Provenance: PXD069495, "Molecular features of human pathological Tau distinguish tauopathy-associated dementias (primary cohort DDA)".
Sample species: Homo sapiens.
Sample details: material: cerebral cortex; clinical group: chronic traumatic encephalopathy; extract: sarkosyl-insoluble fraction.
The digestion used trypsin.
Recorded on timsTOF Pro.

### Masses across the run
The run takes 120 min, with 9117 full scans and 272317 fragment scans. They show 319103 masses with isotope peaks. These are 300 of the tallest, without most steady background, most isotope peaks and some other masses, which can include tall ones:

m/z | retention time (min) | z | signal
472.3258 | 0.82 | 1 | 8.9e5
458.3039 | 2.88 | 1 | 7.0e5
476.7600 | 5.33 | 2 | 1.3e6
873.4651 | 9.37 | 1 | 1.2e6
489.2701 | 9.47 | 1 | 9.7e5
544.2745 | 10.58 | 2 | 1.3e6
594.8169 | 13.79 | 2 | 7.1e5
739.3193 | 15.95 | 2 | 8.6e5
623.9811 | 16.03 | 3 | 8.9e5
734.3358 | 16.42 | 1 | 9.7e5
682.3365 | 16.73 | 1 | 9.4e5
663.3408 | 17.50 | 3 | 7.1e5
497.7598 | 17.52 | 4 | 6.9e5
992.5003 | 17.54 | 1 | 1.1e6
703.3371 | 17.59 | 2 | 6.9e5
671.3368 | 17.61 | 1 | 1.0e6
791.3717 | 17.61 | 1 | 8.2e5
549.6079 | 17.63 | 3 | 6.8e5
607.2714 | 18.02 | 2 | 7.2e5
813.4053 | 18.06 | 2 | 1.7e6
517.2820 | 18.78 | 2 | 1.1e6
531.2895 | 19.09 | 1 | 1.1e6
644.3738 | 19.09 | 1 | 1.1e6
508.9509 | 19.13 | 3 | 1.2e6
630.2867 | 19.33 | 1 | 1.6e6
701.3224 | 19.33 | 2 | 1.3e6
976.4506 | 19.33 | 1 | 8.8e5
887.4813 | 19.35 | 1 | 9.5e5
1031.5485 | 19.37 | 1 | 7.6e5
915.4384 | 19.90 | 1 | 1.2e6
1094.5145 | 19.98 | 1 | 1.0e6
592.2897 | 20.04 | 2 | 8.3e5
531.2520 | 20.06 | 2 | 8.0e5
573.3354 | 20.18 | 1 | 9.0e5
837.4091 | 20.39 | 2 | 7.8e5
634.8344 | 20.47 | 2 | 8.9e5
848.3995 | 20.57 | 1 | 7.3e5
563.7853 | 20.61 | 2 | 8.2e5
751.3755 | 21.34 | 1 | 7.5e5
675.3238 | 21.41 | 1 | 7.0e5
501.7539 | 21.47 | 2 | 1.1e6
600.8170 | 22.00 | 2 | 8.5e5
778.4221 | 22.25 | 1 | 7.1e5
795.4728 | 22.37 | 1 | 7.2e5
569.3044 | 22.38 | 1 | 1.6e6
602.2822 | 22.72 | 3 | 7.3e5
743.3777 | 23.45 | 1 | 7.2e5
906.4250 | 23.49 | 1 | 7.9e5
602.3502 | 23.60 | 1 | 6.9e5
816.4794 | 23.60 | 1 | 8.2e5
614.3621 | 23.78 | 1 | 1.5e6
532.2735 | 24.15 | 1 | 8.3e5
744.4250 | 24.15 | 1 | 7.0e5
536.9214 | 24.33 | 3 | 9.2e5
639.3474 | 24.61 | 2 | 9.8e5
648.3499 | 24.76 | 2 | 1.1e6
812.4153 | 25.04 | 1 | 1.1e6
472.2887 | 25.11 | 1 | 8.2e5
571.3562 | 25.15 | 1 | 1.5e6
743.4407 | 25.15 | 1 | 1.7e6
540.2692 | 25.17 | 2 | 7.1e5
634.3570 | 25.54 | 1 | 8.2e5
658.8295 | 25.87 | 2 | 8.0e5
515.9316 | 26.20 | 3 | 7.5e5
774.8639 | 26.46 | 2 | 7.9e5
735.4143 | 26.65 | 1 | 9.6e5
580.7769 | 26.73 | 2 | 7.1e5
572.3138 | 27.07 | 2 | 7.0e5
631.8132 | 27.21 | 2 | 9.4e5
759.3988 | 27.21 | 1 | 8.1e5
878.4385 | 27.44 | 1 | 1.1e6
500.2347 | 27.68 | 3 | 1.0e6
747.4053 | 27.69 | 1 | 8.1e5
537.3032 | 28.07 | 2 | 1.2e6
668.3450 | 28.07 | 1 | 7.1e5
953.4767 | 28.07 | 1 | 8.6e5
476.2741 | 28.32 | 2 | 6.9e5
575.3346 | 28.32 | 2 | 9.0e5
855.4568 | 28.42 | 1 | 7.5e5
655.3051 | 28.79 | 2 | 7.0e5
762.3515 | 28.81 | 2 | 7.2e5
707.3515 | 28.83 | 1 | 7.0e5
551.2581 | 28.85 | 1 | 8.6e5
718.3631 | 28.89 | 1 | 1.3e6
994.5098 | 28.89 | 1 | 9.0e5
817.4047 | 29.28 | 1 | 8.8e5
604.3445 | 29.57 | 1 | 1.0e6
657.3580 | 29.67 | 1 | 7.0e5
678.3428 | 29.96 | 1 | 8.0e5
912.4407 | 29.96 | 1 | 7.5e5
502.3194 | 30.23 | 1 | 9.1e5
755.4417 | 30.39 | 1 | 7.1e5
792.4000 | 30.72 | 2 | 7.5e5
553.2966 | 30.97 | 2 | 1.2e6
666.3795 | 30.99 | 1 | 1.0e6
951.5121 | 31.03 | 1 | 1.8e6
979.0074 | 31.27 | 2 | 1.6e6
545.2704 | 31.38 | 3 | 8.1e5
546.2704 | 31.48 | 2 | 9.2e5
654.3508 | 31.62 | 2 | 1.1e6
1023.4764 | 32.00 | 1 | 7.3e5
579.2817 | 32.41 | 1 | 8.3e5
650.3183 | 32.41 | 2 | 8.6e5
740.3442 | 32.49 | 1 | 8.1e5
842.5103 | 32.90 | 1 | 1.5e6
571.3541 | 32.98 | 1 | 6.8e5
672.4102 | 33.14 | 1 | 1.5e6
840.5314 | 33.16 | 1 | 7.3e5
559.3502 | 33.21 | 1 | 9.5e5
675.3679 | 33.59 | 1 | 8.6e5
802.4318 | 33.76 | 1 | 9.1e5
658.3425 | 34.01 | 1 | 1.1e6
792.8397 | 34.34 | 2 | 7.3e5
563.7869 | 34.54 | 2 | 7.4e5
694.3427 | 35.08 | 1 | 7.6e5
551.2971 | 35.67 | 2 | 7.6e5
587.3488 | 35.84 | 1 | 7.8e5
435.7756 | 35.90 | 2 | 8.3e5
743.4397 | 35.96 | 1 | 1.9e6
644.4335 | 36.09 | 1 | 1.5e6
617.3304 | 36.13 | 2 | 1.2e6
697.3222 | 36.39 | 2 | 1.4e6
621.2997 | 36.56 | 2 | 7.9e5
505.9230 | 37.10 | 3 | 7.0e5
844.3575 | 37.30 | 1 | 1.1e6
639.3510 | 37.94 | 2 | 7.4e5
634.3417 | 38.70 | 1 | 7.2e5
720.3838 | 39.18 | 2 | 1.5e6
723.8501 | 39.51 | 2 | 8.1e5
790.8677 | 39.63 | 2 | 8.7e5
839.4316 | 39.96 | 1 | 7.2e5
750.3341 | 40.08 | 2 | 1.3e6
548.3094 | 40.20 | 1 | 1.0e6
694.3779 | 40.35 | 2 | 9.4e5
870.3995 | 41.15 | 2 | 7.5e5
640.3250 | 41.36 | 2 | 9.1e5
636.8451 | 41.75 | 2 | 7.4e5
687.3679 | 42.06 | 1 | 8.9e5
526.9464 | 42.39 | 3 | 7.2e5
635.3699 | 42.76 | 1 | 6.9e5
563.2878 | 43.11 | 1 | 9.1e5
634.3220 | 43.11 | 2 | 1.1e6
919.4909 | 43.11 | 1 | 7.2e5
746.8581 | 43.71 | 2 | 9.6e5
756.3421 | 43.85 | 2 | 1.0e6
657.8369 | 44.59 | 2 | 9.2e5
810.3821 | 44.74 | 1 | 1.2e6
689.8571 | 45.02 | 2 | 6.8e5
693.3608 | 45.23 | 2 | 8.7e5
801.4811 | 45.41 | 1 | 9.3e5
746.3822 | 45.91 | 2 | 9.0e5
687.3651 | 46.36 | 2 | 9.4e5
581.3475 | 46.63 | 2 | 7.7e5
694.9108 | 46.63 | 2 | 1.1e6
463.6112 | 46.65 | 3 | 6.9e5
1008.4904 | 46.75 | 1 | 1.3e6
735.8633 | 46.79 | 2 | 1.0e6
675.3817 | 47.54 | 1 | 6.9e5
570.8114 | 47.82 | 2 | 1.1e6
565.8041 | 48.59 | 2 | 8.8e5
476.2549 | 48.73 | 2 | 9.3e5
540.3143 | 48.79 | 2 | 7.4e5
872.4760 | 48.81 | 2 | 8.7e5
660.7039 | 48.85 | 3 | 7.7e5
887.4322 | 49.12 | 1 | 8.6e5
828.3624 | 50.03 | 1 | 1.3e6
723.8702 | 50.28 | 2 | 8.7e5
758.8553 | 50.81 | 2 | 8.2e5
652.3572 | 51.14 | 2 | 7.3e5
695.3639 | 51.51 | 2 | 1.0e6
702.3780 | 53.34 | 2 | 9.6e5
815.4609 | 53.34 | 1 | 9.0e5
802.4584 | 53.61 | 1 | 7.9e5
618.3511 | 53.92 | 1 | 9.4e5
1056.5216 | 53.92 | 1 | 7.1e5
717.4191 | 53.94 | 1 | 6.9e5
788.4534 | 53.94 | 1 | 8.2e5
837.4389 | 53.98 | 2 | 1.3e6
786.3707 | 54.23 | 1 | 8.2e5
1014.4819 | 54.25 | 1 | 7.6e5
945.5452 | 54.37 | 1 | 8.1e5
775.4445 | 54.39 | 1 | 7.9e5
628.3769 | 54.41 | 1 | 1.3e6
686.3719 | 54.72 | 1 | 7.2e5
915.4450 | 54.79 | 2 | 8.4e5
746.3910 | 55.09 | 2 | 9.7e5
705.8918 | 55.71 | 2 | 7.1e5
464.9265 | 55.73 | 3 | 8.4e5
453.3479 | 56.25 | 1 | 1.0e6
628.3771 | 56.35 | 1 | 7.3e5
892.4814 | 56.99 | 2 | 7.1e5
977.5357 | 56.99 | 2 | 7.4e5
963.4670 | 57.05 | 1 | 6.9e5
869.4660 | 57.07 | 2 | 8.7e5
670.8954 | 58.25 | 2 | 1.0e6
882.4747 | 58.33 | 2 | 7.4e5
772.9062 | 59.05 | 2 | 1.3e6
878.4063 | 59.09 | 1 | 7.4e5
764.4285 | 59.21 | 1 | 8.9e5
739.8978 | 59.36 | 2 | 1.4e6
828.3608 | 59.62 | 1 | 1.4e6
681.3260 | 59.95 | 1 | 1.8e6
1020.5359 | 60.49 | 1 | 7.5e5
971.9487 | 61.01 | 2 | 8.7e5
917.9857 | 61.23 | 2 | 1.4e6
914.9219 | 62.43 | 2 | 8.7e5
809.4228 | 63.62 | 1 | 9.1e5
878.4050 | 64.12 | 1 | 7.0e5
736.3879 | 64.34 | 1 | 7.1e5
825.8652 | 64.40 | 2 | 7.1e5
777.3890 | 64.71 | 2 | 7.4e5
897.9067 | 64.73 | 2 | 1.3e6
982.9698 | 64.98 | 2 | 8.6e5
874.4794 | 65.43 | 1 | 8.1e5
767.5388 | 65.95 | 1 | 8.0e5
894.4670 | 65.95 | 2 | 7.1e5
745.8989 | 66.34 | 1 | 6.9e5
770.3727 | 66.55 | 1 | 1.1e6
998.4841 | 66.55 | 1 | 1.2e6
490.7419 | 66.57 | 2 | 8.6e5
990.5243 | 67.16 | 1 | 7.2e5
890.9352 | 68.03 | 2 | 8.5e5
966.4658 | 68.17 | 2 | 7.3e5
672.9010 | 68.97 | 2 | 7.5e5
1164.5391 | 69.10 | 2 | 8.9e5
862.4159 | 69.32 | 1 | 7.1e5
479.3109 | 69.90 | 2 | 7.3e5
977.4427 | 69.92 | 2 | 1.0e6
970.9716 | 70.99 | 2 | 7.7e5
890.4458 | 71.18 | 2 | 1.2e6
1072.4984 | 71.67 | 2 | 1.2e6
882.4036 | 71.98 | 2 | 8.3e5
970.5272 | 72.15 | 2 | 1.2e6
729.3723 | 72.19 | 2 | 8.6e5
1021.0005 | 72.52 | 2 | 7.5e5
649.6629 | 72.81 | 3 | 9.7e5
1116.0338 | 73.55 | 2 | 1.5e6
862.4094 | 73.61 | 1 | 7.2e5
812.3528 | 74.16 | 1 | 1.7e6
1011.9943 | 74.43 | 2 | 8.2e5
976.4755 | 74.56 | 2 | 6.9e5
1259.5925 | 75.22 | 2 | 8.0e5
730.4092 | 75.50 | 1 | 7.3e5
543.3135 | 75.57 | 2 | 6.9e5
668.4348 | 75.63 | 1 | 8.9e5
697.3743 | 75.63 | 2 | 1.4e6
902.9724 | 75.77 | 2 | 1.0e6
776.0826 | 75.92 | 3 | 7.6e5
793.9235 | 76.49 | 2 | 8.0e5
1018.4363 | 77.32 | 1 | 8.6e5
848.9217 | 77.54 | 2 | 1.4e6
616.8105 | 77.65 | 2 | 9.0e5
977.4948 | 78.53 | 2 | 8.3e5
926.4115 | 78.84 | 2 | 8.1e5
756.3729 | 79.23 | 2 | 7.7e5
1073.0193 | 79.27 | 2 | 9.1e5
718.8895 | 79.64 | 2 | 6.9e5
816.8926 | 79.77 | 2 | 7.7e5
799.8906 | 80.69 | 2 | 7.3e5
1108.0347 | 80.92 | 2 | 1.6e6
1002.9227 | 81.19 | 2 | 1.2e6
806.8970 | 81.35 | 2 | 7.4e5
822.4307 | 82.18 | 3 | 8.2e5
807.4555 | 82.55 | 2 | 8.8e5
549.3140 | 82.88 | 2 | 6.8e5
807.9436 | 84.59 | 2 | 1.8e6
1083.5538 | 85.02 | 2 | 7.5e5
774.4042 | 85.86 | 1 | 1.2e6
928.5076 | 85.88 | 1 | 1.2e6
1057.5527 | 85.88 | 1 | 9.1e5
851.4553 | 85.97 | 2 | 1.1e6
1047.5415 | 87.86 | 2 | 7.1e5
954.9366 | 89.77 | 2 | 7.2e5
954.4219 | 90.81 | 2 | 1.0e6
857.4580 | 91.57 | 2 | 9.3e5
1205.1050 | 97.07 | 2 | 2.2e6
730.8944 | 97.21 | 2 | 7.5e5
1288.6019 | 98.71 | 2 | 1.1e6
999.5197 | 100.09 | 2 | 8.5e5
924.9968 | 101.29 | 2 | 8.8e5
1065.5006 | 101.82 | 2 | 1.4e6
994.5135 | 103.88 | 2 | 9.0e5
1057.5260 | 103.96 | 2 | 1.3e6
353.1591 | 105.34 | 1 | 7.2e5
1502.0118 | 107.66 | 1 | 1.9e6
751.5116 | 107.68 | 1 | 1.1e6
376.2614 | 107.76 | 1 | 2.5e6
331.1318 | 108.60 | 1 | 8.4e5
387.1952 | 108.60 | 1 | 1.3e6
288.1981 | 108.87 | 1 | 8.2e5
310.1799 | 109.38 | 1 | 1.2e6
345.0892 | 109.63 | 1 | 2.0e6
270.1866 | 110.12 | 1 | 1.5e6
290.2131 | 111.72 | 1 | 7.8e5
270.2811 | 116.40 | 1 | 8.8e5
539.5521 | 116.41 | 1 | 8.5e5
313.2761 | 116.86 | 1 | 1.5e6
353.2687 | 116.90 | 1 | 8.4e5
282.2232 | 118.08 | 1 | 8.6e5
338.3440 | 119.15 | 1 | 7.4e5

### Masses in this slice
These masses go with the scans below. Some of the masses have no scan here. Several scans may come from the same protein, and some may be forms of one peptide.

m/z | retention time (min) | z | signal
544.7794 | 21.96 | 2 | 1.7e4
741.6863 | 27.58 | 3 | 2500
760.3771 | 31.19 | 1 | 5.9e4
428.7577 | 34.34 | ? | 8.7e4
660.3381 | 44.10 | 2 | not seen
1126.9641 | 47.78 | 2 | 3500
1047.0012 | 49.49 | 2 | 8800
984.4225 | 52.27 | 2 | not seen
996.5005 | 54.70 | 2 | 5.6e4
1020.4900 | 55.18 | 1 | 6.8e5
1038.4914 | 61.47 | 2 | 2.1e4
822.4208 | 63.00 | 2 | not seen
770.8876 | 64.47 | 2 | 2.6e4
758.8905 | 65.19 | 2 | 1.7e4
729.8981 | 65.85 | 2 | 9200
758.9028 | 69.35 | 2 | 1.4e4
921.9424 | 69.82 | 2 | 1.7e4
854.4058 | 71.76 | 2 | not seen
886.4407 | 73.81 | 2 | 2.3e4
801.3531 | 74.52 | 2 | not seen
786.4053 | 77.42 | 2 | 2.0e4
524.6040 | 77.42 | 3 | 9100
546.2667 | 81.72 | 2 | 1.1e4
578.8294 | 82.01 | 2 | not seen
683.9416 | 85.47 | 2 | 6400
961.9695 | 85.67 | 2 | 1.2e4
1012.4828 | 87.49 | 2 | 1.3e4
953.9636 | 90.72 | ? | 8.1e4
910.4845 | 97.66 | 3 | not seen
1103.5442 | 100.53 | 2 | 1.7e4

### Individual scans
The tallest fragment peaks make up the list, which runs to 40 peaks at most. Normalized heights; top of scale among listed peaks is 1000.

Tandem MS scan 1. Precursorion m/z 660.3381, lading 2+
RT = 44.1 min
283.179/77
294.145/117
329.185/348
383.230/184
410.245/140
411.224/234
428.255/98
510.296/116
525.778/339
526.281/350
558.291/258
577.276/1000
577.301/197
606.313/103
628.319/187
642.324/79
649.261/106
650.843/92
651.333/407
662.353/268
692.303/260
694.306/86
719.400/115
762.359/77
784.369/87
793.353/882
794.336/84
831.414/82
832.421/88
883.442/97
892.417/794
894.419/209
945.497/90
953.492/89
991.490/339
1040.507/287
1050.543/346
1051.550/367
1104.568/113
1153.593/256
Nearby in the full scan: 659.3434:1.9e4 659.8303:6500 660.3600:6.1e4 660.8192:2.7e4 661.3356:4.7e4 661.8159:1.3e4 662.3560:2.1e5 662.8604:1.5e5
Peak identities:
577.28 → y5
692.30 → y6 +D
793.35 → y7 +T
892.42 → y8 +V
991.49 → y9 +V
1104.57 → y10 +L
329.19 → b3 +QSL
428.26 → b4 +V
410.25 → b4-H2O
411.22 → b4-NH3
510.30 → b5-NH3
651.33 → precursor-H2O^2
First choice: QSLVVTDPSSMR
How sure: almost certain
Protein: a variant or close relative of Voltage-dependent R-type calcium channel subunit alpha-1E (CACNA1E, Q15878)

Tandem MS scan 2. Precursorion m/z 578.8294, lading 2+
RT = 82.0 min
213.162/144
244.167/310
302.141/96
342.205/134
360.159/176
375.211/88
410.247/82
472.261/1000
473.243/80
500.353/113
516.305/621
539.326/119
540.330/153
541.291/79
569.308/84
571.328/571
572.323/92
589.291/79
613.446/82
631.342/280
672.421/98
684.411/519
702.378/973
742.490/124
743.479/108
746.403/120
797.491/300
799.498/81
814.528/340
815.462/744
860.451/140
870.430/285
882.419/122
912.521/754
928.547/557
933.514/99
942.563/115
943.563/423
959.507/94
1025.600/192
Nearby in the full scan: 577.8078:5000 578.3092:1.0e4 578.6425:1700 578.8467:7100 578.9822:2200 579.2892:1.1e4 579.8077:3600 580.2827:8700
Peak identities:
244.17 → y2 +PK
375.21 → y3 +M
472.26 → y4 +P
571.33 → y5 +V
684.41 → y6 +L
797.49 → y7 +L
912.52 → y8 +D
1025.60 → y9 +L
360.16 → b3 +MLD
473.24 → b4 +L
342.21 → internal LDL
First choice: MLDLLVPMPK
How sure: almost certain
Protein: Voltage-dependent R-type calcium channel subunit alpha-1E (CACNA1E, Q15878)

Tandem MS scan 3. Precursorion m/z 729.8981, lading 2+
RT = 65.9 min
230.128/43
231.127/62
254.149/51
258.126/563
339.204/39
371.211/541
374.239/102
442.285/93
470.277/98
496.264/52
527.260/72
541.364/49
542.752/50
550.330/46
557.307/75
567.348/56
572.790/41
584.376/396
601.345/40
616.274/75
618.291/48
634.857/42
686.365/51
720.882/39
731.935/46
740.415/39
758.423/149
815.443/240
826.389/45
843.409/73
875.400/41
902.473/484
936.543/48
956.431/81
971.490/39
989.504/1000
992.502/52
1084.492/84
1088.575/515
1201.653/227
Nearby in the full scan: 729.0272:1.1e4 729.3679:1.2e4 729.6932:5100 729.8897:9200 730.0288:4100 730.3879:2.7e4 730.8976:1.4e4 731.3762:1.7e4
Peak identities:
374.24 → y3 +QVK
584.38 → y5 +PL
758.42 → y6 +C[Propionamide]
815.44 → y7 +G
902.47 → y8 +S
989.50 → y9 +S
1088.58 → y10 +V
1201.65 → y11 +L
258.13 → b2 +AW
371.21 → b3 +L
470.28 → b4 +V
557.31 → b5 +S
875.40 → b8 +SGC[Propionamide]
567.35 → y5-NH3
971.49 → y9-H2O
230.13 → a2
720.88 → precursor-H2O^2
339.20 → internal PLQ
First choice: AWLVSSGC[Propionamide]PLQVK
How sure: almost certain
Protein: SURP and G-patch domain-containing protein 2 (SUGP2, Q8IX01)

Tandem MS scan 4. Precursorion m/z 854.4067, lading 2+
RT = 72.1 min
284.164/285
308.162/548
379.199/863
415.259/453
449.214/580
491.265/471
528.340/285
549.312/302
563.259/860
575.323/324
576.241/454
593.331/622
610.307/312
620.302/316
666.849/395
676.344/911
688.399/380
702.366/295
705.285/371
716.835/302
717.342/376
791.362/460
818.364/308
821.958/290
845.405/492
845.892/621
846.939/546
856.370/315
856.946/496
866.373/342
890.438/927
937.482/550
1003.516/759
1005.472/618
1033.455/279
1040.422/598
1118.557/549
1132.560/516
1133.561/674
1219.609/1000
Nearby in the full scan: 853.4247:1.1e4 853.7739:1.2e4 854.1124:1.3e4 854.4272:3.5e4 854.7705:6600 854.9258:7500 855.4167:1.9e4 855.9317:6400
Peak identities:
491.27 → y4
620.30 → y5 +E
866.37 → y7 +DM
1040.42 → y8 +C[Propionamide]
845.41 → precursor-H2O^2
845.89 → precursor-NH3^2
First choice: ILVDNLC[Propionamide]DMEMVNK
How sure: highly likely
Protein: Protein phosphatase 1 regulatory subunit 12A (PPP1R12A, O14974)

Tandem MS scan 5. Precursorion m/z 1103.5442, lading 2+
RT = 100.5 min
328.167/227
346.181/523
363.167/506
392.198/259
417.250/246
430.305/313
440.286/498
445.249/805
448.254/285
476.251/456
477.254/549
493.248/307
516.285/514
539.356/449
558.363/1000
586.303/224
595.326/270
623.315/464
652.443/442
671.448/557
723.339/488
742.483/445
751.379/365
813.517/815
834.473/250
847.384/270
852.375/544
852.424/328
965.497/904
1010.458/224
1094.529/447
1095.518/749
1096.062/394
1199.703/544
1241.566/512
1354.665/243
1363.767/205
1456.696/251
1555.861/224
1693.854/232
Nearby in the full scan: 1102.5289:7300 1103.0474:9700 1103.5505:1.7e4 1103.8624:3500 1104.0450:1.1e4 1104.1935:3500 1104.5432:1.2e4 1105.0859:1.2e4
Peak identities:
392.20 → y3 +C[Propionamide]AK
493.25 → y4 +T
723.34 → y6 +TE
852.38 → y7 +E
1241.57 → y10 +FEL
1354.67 → y11 +L
363.17 → b3 +FSQ
476.25 → b4 +L
623.32 → b5 +F
751.38 → b6 +Q
852.42 → b7 +T
965.50 → b8 +L
448.25 → a4
595.33 → a5
1094.53 → precursor-H2O^2
First choice: FSQLFQTLFELETETC[Propionamide]AK
How sure: almost certain
Protein: SURP and G-patch domain-containing protein 2 (SUGP2, Q8IX01)

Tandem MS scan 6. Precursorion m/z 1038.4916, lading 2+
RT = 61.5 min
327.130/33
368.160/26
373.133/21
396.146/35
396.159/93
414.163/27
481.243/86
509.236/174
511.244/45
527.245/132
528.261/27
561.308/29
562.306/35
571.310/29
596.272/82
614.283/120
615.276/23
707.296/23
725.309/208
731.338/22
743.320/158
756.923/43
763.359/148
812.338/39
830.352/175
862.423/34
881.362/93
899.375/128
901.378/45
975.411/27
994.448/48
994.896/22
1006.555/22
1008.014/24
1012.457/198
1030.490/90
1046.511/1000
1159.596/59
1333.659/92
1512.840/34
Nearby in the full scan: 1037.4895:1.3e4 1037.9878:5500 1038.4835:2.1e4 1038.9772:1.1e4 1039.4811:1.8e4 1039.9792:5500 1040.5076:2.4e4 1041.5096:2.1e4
Peak identities:
763.36 → y7
862.42 → y8 +V
1046.51 → y10 +PS
1159.60 → y11 +I
1333.66 → y13 +SS
327.13 → b4
414.16 → b5 +S
527.25 → b6 +L
614.28 → b7 +S
743.32 → b8 +E
830.35 → b9 +S
509.24 → b6-H2O
596.27 → b7-H2O
725.31 → b8-H2O
812.34 → b9-H2O
899.38 → b10-H2O
1012.46 → b11-H2O
First choice: [Gln->pyro-Glu]-QGTGSLSESSIPSVSDTSTPR
How sure: almost certain
Protein: Voltage-dependent R-type calcium channel subunit alpha-1E (CACNA1E, Q15878)

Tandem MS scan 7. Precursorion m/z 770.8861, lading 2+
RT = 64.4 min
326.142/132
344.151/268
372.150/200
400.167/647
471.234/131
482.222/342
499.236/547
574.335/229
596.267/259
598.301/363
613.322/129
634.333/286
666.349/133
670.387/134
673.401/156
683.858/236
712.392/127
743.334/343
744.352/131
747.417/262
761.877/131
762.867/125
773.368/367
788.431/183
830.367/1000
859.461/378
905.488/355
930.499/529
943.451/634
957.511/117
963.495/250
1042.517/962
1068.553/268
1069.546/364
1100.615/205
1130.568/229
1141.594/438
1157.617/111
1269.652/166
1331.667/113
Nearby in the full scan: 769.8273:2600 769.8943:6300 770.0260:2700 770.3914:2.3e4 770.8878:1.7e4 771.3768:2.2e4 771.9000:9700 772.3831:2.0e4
Peak identities:
596.27 → y4
743.33 → y5 +F
830.37 → y6 +S
943.45 → y7 +I
1042.52 → y8 +V
1141.59 → y9 +V
1269.65 → y10 +Q
683.86 → y11^2 +P
400.17 → b3 +C[Propionamide]PQ
499.24 → b4 +V
598.30 → b5 +V
761.88 → precursor-H2O^2
First choice: C[Propionamide]PQVVISFYEER
How sure: almost certain
Protein: Chromobox protein homolog 1 (CBX1, P83916)
Likely interfering peptide: EGGQVYGTLGGMLTR [z=2] - b4 372.15, y6 634.33, y7 747.42, y9 905.49, y10 1068.55

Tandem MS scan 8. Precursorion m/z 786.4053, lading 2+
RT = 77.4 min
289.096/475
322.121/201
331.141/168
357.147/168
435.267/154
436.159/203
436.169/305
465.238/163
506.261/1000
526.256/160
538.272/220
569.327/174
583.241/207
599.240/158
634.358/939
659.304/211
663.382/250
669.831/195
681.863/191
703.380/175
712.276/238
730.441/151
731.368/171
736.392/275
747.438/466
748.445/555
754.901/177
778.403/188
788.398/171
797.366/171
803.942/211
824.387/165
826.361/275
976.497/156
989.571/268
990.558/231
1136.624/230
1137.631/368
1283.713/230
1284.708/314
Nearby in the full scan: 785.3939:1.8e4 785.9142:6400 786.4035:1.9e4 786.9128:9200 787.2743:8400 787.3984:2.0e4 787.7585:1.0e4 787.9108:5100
Peak identities:
506.26 → y4
634.36 → y5 +K
747.44 → y6 +I
989.57 → y8 +EI
1136.62 → y9 +F
1283.71 → y10 +F
289.10 → b2 +NC[Propionamide]
436.17 → b3 +F
583.24 → b4 +F
712.28 → b5 +E
322.12 → internal C[Propionamide]F
1284.71 → y10 13C
First choice: NC[Propionamide]FFEIIKPFDK
How sure: almost certain
Protein: SURP and G-patch domain-containing protein 2 (SUGP2, Q8IX01)

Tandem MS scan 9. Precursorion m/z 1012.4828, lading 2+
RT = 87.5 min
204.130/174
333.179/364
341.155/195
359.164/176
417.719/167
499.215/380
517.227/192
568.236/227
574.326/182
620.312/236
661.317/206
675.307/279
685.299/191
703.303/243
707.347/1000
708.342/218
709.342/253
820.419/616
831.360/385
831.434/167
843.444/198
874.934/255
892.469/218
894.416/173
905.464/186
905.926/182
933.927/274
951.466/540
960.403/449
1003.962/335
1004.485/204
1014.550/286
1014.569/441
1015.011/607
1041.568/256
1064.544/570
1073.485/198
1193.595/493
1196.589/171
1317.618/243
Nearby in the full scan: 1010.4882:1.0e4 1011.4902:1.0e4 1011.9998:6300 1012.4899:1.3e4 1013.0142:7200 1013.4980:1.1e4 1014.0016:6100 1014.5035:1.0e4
Peak identities:
333.18 → y3 +GEK
620.31 → y5 +C[Propionamide]L
707.35 → y6 +S
820.42 → y7 +L
951.47 → y8 +M
1064.54 → y9 +I
1193.60 → y10 +E
661.32 → y11^2 +Q
517.23 → b6
703.30 → b7 +W
831.36 → b8 +Q
960.40 → b9 +E
1073.49 → b10 +I
1317.62 → b12 +ML
499.22 → b6-H2O
685.30 → b7-H2O
675.31 → a7
1003.96 → precursor-NH3^2
First choice: SATGEAWQEIMLSC[Propionamide]LGEK
How sure: almost certain
Protein: Voltage-dependent R-type calcium channel subunit alpha-1E (CACNA1E, Q15878)

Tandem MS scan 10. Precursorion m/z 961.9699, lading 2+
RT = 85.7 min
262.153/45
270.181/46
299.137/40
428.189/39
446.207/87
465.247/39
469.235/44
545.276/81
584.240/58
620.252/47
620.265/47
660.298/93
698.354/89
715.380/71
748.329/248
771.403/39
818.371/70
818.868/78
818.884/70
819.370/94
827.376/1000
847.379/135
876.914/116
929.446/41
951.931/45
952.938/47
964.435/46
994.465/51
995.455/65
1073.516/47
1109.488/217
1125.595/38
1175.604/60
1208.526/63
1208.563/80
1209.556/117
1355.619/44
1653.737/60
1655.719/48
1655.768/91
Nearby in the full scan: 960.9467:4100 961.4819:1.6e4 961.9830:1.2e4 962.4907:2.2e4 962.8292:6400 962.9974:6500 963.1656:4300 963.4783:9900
Peak identities:
262.15 → y2 +SR
620.27 → y5 +DNE
748.33 → y6 +Q
847.38 → y7 +V
994.47 → y8 +F
1109.49 → y9 +D
1208.56 → y10 +V
1355.62 → y11 +F
1653.74 → y14 +PSN
827.38 → y14^2
876.91 → y15^2 +V
270.18 → b3 +GLV
715.38 → b7
1175.60 → b11
818.37 → y14-H2O^2
818.87 → y14-NH3^2
698.35 → b7-NH3
299.14 → internal PSN
446.21 → internal PSNF
545.28 → internal PSNFV
660.30 → internal PSNFVD
819.37 → y14-NH3^2 13C
1209.56 → y10 13C
First choice: GLVPSNFVDFVQDNESR
How sure: almost certain
Protein: RIMS-binding protein 2 (RIMBP2, O15034)

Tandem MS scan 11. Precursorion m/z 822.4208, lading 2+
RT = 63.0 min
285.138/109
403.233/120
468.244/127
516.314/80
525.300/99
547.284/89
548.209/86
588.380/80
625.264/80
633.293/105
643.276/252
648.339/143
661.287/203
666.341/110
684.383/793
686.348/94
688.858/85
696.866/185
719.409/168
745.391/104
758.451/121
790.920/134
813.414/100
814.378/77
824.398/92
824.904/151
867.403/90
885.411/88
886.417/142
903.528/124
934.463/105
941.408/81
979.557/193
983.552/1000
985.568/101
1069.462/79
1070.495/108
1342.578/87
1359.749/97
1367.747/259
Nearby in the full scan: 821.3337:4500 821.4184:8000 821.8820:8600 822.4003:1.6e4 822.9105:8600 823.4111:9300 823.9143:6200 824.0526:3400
Peak identities:
403.23 → y4
516.31 → y5 +I
758.45 → y7 +EI
983.55 → y9 +PQ
1367.75 → y13
684.38 → y13^2
548.21 → b5
661.29 → b6 +L
643.28 → b6-H2O
633.29 → a6
813.41 → precursor-H2O^2
468.24 → internal LPQE
First choice: M[Oxidation]EPSSLPQEIIANAK
How sure: highly likely
Protein: Voltage-dependent R-type calcium channel subunit alpha-1E (CACNA1E, Q15878)

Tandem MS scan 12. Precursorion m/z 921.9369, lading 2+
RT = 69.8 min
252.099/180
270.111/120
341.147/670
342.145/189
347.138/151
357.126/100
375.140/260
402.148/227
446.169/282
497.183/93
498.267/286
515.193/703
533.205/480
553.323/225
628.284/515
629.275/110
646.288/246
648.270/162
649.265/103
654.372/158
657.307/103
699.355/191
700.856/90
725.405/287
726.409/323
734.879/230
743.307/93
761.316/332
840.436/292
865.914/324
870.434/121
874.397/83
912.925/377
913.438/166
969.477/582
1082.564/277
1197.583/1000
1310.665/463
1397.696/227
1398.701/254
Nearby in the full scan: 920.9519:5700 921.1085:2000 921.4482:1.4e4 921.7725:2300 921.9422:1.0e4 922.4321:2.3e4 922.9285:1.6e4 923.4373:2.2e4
Peak identities:
553.32 → y4
654.37 → y5 +T
725.41 → y6 +A
840.44 → y7 +D
969.48 → y8 +E
1082.56 → y9 +I
1197.58 → y10 +D
1310.67 → y11 +I
1397.70 → y12 +S
699.36 → y12^2
734.88 → y13^2 +A
375.14 → b3 +[Acetyl]-ASC[Propionamide]
446.17 → b4 +A
533.21 → b5 +S
646.29 → b6 +I
761.32 → b7 +D
874.40 → b8 +I
357.13 → b3-H2O
515.19 → b5-H2O
628.28 → b6-H2O
743.31 → b7-H2O
347.14 → a3
912.93 → precursor-H2O^2
913.44 → precursor-NH3^2
1398.70 → y12 13C
First choice: [Acetyl]-ASC[Propionamide]ASIDIEDATQHLR
How sure: almost certain
Protein: Enhancer of mRNA-decapping protein 4 (EDC4, Q6P2E9)

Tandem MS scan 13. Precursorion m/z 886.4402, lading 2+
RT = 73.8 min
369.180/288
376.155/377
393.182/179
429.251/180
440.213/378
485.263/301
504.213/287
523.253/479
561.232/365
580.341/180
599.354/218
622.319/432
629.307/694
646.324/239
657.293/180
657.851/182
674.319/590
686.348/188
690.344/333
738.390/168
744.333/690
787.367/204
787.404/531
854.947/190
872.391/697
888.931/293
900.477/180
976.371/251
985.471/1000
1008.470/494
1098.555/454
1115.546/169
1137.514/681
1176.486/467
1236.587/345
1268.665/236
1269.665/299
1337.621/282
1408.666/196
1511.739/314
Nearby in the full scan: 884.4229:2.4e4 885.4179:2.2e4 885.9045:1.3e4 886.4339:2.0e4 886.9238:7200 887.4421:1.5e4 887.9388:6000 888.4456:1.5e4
Peak identities:
629.31 → y5
744.33 → y6 +D
872.39 → y7 +Q
985.47 → y8 +L
1098.56 → y9 +I
1268.67 → y11 +GL
1511.74 → y13 +DQ
376.16 → b3 +M[Oxidation]ID
504.21 → b4 +Q
561.23 → b5 +G
674.32 → b6 +L
787.40 → b7 +I
900.48 → b8 +L
690.34 → y12-NH3^2
440.21 → b4-CH4SO
657.29 → b6-NH3
646.32 → a6
1269.67 → y11 13C
First choice: M[Oxidation]IDQGLILQDGSYFR
How sure: almost certain
Protein: Voltage-dependent R-type calcium channel subunit alpha-1E (CACNA1E, Q15878)

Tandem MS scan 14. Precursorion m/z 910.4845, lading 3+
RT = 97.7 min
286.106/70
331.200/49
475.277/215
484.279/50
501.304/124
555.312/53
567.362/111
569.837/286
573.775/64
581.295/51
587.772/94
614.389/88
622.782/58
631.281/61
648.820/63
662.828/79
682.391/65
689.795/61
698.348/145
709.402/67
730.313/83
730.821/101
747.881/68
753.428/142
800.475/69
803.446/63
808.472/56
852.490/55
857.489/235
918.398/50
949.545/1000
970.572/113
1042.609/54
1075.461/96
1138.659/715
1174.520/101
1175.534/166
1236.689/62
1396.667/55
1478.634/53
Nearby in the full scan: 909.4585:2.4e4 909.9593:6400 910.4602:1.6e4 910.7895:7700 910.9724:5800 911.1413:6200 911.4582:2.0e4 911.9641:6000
Peak identities:
1138.66 → b10
569.84 → b10^2
First choice: IKNGLDQLQKIVPDGHTFM[Oxidation]QAGFR
How sure: less likely
Protein: Anthrax toxin receptor-like (ANTXRL, A6NF34), if the peptide is right
Likely interfering peptide: GAEILADTFKDYAVSTVPVADGLHLK [z=3] - b5 484.28, b6 555.31, y5 567.36, y6 682.39, y7 753.43, y8 852.49, y9 949.55, y12 1236.69

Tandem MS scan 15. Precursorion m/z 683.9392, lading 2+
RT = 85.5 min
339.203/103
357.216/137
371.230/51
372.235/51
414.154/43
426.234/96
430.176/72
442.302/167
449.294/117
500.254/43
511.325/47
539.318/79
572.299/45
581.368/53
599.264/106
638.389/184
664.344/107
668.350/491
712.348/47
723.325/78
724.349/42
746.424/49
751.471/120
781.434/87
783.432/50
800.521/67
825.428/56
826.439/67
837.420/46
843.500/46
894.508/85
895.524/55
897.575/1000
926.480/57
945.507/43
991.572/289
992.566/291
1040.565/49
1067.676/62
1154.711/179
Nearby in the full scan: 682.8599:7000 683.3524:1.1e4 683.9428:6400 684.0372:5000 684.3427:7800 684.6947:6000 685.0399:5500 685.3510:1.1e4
Peak identities:
800.52 → y7
897.58 → y8 +P
449.29 → y8^2
1067.68 → y10 +GI
1154.71 → y11 +S
357.22 → b4
895.52 → b9
339.20 → b4-H2O
991.57 → b10-NH3
426.23 → internal PSLQ
539.32 → internal PSLQI
638.39 → internal PSLQIV
First choice: LVSGIPSLQIVLK
How sure: almost certain
Protein: Voltage-dependent R-type calcium channel subunit alpha-1E (CACNA1E, Q15878)
Likely interfering peptide: TLLATVDETIPLLPASTHR [z=3] - y4 500.25, y6 668.35, y7 781.43, y8 894.51

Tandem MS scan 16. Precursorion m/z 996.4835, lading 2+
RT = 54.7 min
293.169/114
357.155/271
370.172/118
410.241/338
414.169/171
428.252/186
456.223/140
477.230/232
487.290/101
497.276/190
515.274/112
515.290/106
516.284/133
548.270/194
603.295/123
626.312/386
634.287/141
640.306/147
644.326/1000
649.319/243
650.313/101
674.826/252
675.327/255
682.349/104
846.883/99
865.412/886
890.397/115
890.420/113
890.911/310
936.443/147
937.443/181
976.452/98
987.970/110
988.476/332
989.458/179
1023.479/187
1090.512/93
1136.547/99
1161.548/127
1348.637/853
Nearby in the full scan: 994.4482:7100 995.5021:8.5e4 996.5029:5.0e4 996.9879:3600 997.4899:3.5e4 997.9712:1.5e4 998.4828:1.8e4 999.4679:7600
Peak identities:
477.23 → y4
548.27 → y5 +A
649.32 → y6 +T
936.44 → y8 +C[Propionamide]I
1023.48 → y9 +S
1136.55 → y10 +L
1348.64 → y12 +PD
674.83 → y12^2
846.88 → y15^2 +QSE
890.40 → y16^2 +S
428.25 → b4
515.29 → b5 +S
644.33 → b6 +E
410.24 → b4-H2O
497.28 → b5-H2O
626.31 → b6-H2O
487.29 → a5
987.97 → precursor-NH3^2
675.33 → y12^2 13C
First choice: VISQSEPDLSC[Propionamide]ITANTDK
How sure: almost certain
Protein: Voltage-dependent R-type calcium channel subunit alpha-1E (CACNA1E, Q15878)

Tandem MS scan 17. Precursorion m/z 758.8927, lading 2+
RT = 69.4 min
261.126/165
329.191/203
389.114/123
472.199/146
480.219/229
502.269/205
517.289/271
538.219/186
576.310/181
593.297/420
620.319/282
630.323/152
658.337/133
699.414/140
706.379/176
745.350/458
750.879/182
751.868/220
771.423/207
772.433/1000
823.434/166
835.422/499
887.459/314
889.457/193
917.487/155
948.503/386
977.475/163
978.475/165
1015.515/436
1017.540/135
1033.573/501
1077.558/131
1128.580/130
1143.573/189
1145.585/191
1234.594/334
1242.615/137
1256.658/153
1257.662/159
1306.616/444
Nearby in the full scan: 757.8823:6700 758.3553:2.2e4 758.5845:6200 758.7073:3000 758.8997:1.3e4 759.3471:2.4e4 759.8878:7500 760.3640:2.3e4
Peak identities:
576.31 → y6
772.43 → y8 +PV
887.46 → y9 +D
1015.52 → y10 +Q
1143.57 → y11 +Q
1256.66 → y12 +L
261.13 → b2 +PY
502.27 → b4 +LQ
630.32 → b5 +Q
745.35 → b6 +D
329.19 → y7-H2O^2
620.32 → y12-NH3^2
1257.66 → y12 13C
First choice: PYLQQDPVSGLSGR
How sure: highly likely
Protein: Voltage-dependent R-type calcium channel subunit alpha-1E (CACNA1E, Q15878)

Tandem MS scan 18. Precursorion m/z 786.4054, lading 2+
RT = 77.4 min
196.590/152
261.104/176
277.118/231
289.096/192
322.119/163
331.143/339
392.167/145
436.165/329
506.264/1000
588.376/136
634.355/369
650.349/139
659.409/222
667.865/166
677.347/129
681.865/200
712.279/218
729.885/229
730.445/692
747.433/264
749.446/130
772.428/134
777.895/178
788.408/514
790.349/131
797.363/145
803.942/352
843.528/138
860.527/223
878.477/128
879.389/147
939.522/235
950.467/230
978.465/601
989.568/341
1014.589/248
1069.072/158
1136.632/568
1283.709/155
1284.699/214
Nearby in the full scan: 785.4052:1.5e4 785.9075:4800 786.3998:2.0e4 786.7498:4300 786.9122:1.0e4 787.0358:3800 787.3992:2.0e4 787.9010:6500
The same precursor as scan 8 and at about the same time. The peaks in common include scan 8's b3, b5, y4, y5, y6, y8, y9 and y10.
Peak identities:
506.26 → y4
634.36 → y5 +K
747.43 → y6 +I
860.53 → y7 +I
989.57 → y8 +E
1136.63 → y9 +F
1283.71 → y10 +F
289.10 → b2 +NC[Propionamide]
436.17 → b3 +F
712.28 → b5 +FE
261.10 → a2
777.90 → precursor-NH3^2
First choice: NC[Propionamide]FFEIIKPFDK
How sure: almost certain
Protein: SURP and G-patch domain-containing protein 2 (SUGP2, Q8IX01)

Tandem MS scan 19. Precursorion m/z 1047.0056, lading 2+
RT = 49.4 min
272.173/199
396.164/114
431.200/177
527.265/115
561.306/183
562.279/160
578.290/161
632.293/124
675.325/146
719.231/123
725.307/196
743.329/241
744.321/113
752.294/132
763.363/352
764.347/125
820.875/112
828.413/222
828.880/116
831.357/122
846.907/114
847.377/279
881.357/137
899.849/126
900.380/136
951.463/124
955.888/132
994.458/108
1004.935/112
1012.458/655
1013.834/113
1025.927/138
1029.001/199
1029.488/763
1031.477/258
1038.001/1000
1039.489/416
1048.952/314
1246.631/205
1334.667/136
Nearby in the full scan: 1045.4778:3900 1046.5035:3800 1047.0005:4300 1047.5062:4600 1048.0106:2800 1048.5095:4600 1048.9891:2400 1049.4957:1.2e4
Peak identities:
272.17 → y2 +PR
561.31 → y5 +TST
763.36 → y7 +SD
1246.63 → y12
847.38 → b9
743.33 → b8-NH3
1029.49 → b11-H2O
1038.00 → precursor-H2O^2
First choice: QGTGSLSESSIPSVSDTSTPR
How sure: about even
Protein: Voltage-dependent R-type calcium channel subunit alpha-1E (CACNA1E, Q15878), if the peptide is right

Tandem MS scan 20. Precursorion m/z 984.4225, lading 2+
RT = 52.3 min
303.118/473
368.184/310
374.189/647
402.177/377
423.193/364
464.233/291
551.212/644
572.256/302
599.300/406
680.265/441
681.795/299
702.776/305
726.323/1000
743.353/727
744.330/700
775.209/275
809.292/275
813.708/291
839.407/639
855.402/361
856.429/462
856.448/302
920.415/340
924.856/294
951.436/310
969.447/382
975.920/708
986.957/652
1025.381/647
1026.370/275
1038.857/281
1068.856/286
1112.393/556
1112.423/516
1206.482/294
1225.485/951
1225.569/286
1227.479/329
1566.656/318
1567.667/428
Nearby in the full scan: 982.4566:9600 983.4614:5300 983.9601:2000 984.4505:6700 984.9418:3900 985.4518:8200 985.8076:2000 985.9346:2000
Peak identities:
551.21 → y4
680.27 → y5 +E
809.29 → y6 +E
1025.38 → y8 +DT
1112.39 → y9 +S
1225.49 → y10 +L
1566.66 → y13 +NNL
303.12 → b3 +C[Propionamide]GA
402.18 → b4 +V
743.35 → b7 +NNL
856.43 → b8 +L
726.32 → b7-NH3
839.41 → b8-NH3
975.92 → precursor-NH3^2
1567.67 → y13 13C
First choice: C[Propionamide]GAVNNLLSDTEEDDKC[Propionamide]
How sure: almost certain
Protein: Voltage-dependent R-type calcium channel subunit alpha-1E (CACNA1E, Q15878)

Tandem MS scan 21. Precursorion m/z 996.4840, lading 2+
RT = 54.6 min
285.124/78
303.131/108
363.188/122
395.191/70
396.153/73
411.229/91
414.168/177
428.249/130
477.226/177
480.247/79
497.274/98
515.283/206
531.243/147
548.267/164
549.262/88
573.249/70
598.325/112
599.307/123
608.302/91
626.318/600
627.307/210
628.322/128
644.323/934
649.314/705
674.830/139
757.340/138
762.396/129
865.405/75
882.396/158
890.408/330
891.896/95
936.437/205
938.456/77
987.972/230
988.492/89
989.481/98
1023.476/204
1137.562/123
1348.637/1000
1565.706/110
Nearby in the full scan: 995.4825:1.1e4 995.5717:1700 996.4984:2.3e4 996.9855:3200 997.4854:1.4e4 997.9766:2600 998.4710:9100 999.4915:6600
The same precursor as scan 16 and at about the same time. Shared peaks include scan 16's y4, y5, y6, y8, y9, y12, y12^2 and y16^2.
Peak identities:
363.19 → y3 +TDK
477.23 → y4 +N
548.27 → y5 +A
649.31 → y6 +T
762.40 → y7 +I
936.44 → y8 +C[Propionamide]
1023.48 → y9 +S
1348.64 → y12 +PDL
674.83 → y12^2
890.41 → y16^2
428.25 → b4
515.28 → b5 +S
644.32 → b6 +E
531.24 → y5-NH3
497.27 → b5-H2O
626.32 → b6-H2O
987.97 → precursor-NH3^2
303.13 → internal SQS
First choice: VISQSEPDLSC[Propionamide]ITANTDK
How sure: almost certain
Protein: Voltage-dependent R-type calcium channel subunit alpha-1E (CACNA1E, Q15878)

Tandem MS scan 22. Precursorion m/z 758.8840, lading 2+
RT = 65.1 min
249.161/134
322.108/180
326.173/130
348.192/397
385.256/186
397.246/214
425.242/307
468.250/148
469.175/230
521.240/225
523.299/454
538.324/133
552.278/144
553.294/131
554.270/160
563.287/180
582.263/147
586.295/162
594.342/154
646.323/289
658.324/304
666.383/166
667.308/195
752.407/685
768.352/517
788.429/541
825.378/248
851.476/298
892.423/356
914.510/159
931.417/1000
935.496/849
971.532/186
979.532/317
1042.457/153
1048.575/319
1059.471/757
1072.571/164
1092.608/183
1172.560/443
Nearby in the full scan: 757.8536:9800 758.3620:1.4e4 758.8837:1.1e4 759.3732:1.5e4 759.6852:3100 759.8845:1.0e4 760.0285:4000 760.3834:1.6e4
Peak identities:
385.26 → y3 +PIR
788.43 → y7
935.50 → y8 +F
468.25 → y8^2
1048.58 → y9 +I
322.11 → b3 +SSM[Oxidation]
469.18 → b4 +F
582.26 → b5 +I
348.19 → internal IFS
First choice: SSM[Oxidation]FIFSTTNPIR
How sure: more likely than not
Protein: Voltage-dependent R-type calcium channel subunit alpha-1E (CACNA1E, Q15878), if the peptide is right

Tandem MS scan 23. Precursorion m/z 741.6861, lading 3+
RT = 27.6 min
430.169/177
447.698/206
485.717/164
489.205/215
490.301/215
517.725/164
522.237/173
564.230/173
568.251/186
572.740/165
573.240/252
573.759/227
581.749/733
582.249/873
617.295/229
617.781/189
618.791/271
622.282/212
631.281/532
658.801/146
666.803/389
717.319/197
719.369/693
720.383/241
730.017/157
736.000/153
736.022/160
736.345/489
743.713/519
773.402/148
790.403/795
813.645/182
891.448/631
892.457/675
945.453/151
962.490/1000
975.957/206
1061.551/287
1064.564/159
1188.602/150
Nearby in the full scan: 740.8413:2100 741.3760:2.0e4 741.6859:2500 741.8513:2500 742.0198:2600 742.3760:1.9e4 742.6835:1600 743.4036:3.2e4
Peak identities:
490.30 → y4
719.37 → y6 +ND
790.40 → y7 +A
891.45 → y8 +T
962.49 → y9 +A
1061.55 → y10 +V
517.73 → b8^2
581.75 → b9^2 +Q
631.28 → b10^2 +V
666.80 → b11^2 +A
717.32 → b12^2 +T
945.45 → y9-NH3
572.74 → b9-H2O^2
573.24 → b9-NH3^2
622.28 → b10-H2O^2
736.00 → precursor-NH3^3
582.25 → b9^2 13C
892.46 → y8 13C
First choice: WSPHHNC[Propionamide]TQVATANDTTLR
How sure: highly likely
Protein: EARP and GARP complex-interacting protein 1 (EIPR1, Q53HC9)

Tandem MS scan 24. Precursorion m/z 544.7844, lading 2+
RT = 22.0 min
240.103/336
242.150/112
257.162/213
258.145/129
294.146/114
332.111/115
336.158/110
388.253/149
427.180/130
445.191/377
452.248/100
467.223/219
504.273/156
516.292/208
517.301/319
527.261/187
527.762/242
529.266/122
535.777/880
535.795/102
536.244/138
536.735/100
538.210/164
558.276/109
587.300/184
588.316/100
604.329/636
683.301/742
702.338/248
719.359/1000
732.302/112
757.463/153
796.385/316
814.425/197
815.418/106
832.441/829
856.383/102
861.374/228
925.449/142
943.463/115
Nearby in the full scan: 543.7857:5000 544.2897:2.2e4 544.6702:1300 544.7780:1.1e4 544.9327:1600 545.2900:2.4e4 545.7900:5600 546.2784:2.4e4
Peak identities:
388.25 → y3 +LQK
517.30 → y4 +E
604.33 → y5 +S
719.36 → y6 +D
832.44 → y7 +L
257.16 → y2-H2O
258.15 → y2-NH3
587.30 → y5-NH3
702.34 → y6-NH3
814.43 → y7-H2O
815.42 → y7-NH3
943.46 → y8-NH3
467.22 → b4-H2O
683.30 → b6-H2O
796.39 → b7-H2O
535.78 → precursor-H2O^2
242.15 → internal QL
332.11 → internal DSE
445.19 → internal LDSE
First choice: QQLDSELQK
How sure: almost certain
Protein: Voltage-dependent R-type calcium channel subunit alpha-1E (CACNA1E, Q15878)

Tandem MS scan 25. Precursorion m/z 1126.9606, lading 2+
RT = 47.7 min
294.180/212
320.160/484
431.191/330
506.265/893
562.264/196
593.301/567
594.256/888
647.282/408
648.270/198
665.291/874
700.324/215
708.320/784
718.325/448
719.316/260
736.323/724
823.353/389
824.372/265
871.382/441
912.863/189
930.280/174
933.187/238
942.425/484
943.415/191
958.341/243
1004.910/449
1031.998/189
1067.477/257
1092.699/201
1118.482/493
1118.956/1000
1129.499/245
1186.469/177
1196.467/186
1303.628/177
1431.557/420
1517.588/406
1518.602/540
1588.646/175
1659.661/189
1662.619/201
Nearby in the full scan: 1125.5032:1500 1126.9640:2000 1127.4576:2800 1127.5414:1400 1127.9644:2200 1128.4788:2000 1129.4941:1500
Peak identities:
294.18 → y2 +FK
506.27 → y4 +PD
593.30 → y5 +S
708.32 → y6 +D
871.38 → y7 +Y
942.43 → y8 +A
1186.47 → y10 +ED
1517.59 → y13 +SDE
1588.65 → y14 +A
1659.66 → y15 +A
431.19 → b5
594.26 → b6 +Y
665.29 → b7 +A
736.32 → b8 +A
823.35 → b9 +S
1196.47 → b12 +DEE
647.28 → b7-H2O
648.27 → b7-NH3
718.33 → b8-H2O
1518.60 → y13 13C
First choice: SSAGQYAASDEEDAYDSPDFK
How sure: almost certain
Protein: RIMS-binding protein 2 (RIMBP2, O15034)

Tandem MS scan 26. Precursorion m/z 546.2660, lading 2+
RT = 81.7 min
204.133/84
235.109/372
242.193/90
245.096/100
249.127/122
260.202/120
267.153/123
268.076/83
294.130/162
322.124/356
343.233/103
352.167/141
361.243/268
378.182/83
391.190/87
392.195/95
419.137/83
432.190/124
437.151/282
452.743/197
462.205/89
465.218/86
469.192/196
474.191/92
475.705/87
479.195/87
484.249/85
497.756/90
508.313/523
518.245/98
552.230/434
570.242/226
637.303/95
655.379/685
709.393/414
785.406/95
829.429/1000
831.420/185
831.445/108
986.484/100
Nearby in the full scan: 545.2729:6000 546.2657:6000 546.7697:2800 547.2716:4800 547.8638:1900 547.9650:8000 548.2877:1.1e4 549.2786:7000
Peak identities:
361.24 → y3 +TIK
508.31 → y4 +F
655.38 → y5 +F
829.43 → y6 +C[Propionamide]
437.15 → b3 +DFC[Propionamide]
343.23 → y3-H2O
245.10 → b2-H2O
419.14 → b3-H2O
235.11 → a2
322.12 → internal FC[Propionamide]
469.19 → internal FC[Propionamide]F
570.24 → internal C[Propionamide]FFT
First choice: DFC[Propionamide]FFTIK
How sure: almost certain
Protein: SURP and G-patch domain-containing protein 2 (SUGP2, Q8IX01)

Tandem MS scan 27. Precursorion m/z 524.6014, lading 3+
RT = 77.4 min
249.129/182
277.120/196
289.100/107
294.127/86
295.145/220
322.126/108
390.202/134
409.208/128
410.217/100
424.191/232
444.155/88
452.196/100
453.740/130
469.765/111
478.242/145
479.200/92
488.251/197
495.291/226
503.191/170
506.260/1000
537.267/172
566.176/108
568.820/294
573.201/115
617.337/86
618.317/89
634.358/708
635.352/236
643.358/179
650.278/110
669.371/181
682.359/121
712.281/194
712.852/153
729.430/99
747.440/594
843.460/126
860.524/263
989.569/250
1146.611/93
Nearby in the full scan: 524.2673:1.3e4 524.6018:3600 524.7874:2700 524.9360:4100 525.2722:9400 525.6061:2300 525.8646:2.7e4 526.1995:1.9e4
Same neutral mass as scan 8, at another charge and at about the same time. Recurring here: that scan's b2, b5, y4, y5, y6 and y8.
Peak identities:
409.21 → y3 +FDK
506.26 → y4 +P
634.36 → y5 +K
747.44 → y6 +I
860.52 → y7 +I
989.57 → y8 +E
495.29 → y8^2
568.82 → y9^2 +F
289.10 → b2 +NC[Propionamide]
712.28 → b5 +FFE
488.25 → y4-H2O
617.34 → y5-NH3
729.43 → y6-H2O
277.12 → internal FE
295.15 → internal FF
390.20 → internal FEI
First choice: NC[Propionamide]FFEIIKPFDK
How sure: almost certain
Protein: SURP and G-patch domain-containing protein 2 (SUGP2, Q8IX01)

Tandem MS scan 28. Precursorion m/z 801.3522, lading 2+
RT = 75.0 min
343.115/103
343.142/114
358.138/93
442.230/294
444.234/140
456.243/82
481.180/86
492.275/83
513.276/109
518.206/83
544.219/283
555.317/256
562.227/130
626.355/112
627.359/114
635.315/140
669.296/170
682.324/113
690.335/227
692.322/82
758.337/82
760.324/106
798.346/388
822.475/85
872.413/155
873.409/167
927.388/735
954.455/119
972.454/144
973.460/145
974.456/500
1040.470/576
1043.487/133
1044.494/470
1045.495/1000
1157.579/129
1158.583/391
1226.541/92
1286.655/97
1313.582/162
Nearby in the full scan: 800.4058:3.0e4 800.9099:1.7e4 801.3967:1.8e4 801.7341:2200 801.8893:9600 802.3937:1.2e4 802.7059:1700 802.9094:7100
Peak identities:
669.30 → y5
798.35 → y6 +E
927.39 → y7 +E
1040.47 → y8 +L
1226.54 → y9 +W
1313.58 → y10 +S
562.23 → b5
358.14 → b4-H2O
544.22 → b5-H2O
First choice: SNSSWLEEFSMER
How sure: almost certain
Protein: Voltage-dependent R-type calcium channel subunit alpha-1E (CACNA1E, Q15878)

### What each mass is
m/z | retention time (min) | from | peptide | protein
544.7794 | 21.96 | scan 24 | QQLDSELQK | CACNA1E
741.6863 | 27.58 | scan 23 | WSPHHNC[Propionamide]TQVATANDTTLR | EIPR1
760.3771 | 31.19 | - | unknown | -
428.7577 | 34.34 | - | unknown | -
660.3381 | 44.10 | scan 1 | QSLVVTDPSSMR | a variant or close relative of CACNA1E
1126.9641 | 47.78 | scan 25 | SSAGQYAASDEEDAYDSPDFK | RIMBP2
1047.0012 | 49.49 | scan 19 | QGTGSLSESSIPSVSDTSTPR (uncertain) | CACNA1E, if the peptide is right
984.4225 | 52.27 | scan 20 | C[Propionamide]GAVNNLLSDTEEDDKC[Propionamide] | CACNA1E
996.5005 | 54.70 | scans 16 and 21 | VISQSEPDLSC[Propionamide]ITANTDK | CACNA1E
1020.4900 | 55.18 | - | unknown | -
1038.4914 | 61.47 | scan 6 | [Gln->pyro-Glu]-QGTGSLSESSIPSVSDTSTPR | CACNA1E
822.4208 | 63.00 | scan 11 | M[Oxidation]EPSSLPQEIIANAK | CACNA1E
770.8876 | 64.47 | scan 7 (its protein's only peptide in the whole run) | C[Propionamide]PQVVISFYEER | CBX1 (rests on one peptide)
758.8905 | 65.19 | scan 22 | SSM[Oxidation]FIFSTTNPIR (uncertain) | CACNA1E, if the peptide is right
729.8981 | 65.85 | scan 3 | AWLVSSGC[Propionamide]PLQVK | SUGP2
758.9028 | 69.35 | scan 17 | PYLQQDPVSGLSGR | CACNA1E
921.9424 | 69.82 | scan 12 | [Acetyl]-ASC[Propionamide]ASIDIEDATQHLR | EDC4
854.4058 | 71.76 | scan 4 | ILVDNLC[Propionamide]DMEMVNK | PPP1R12A
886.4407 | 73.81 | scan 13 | M[Oxidation]IDQGLILQDGSYFR | CACNA1E
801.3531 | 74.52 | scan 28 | SNSSWLEEFSMER | CACNA1E
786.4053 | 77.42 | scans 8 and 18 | NC[Propionamide]FFEIIKPFDK | SUGP2
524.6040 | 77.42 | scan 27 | NC[Propionamide]FFEIIKPFDK | SUGP2
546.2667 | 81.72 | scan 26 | DFC[Propionamide]FFTIK | SUGP2
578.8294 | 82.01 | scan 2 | MLDLLVPMPK | CACNA1E
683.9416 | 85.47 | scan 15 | LVSGIPSLQIVLK | CACNA1E
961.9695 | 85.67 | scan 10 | GLVPSNFVDFVQDNESR | RIMBP2
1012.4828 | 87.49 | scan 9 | SATGEAWQEIMLSC[Propionamide]LGEK | CACNA1E
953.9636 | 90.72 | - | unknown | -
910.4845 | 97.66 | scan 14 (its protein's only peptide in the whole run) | IKNGLDQLQKIVPDGHTFM[Oxidation]QAGFR (only a guess) | ANTXRL, if the peptide is right (rests on one peptide)
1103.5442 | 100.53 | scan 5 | FSQLFQTLFELETETC[Propionamide]AK | SUGP2

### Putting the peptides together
- Scans 1, 2, 6, 9, 11, 13, 15, 16, 17, 20, 21, 24 and 28: 12 peptides of Voltage-dependent R-type calcium channel subunit alpha-1E (CACNA1E, Q15878) or of its close relatives. Scans 19 and 22 may belong here too.
- Scans 3, 5, 8, 18, 26 and 27: 4 peptides of SURP and G-patch domain-containing protein 2 (SUGP2, Q8IX01). These scans cover residues 347-364, 379-386, 416-427 and 533-545 of its 1082 residues.
- Scans 10 and 25: 2 peptides of RIMS-binding protein 2 (RIMBP2, O15034). These scans cover residues 222-238 and 696-716 of its 1052 residues.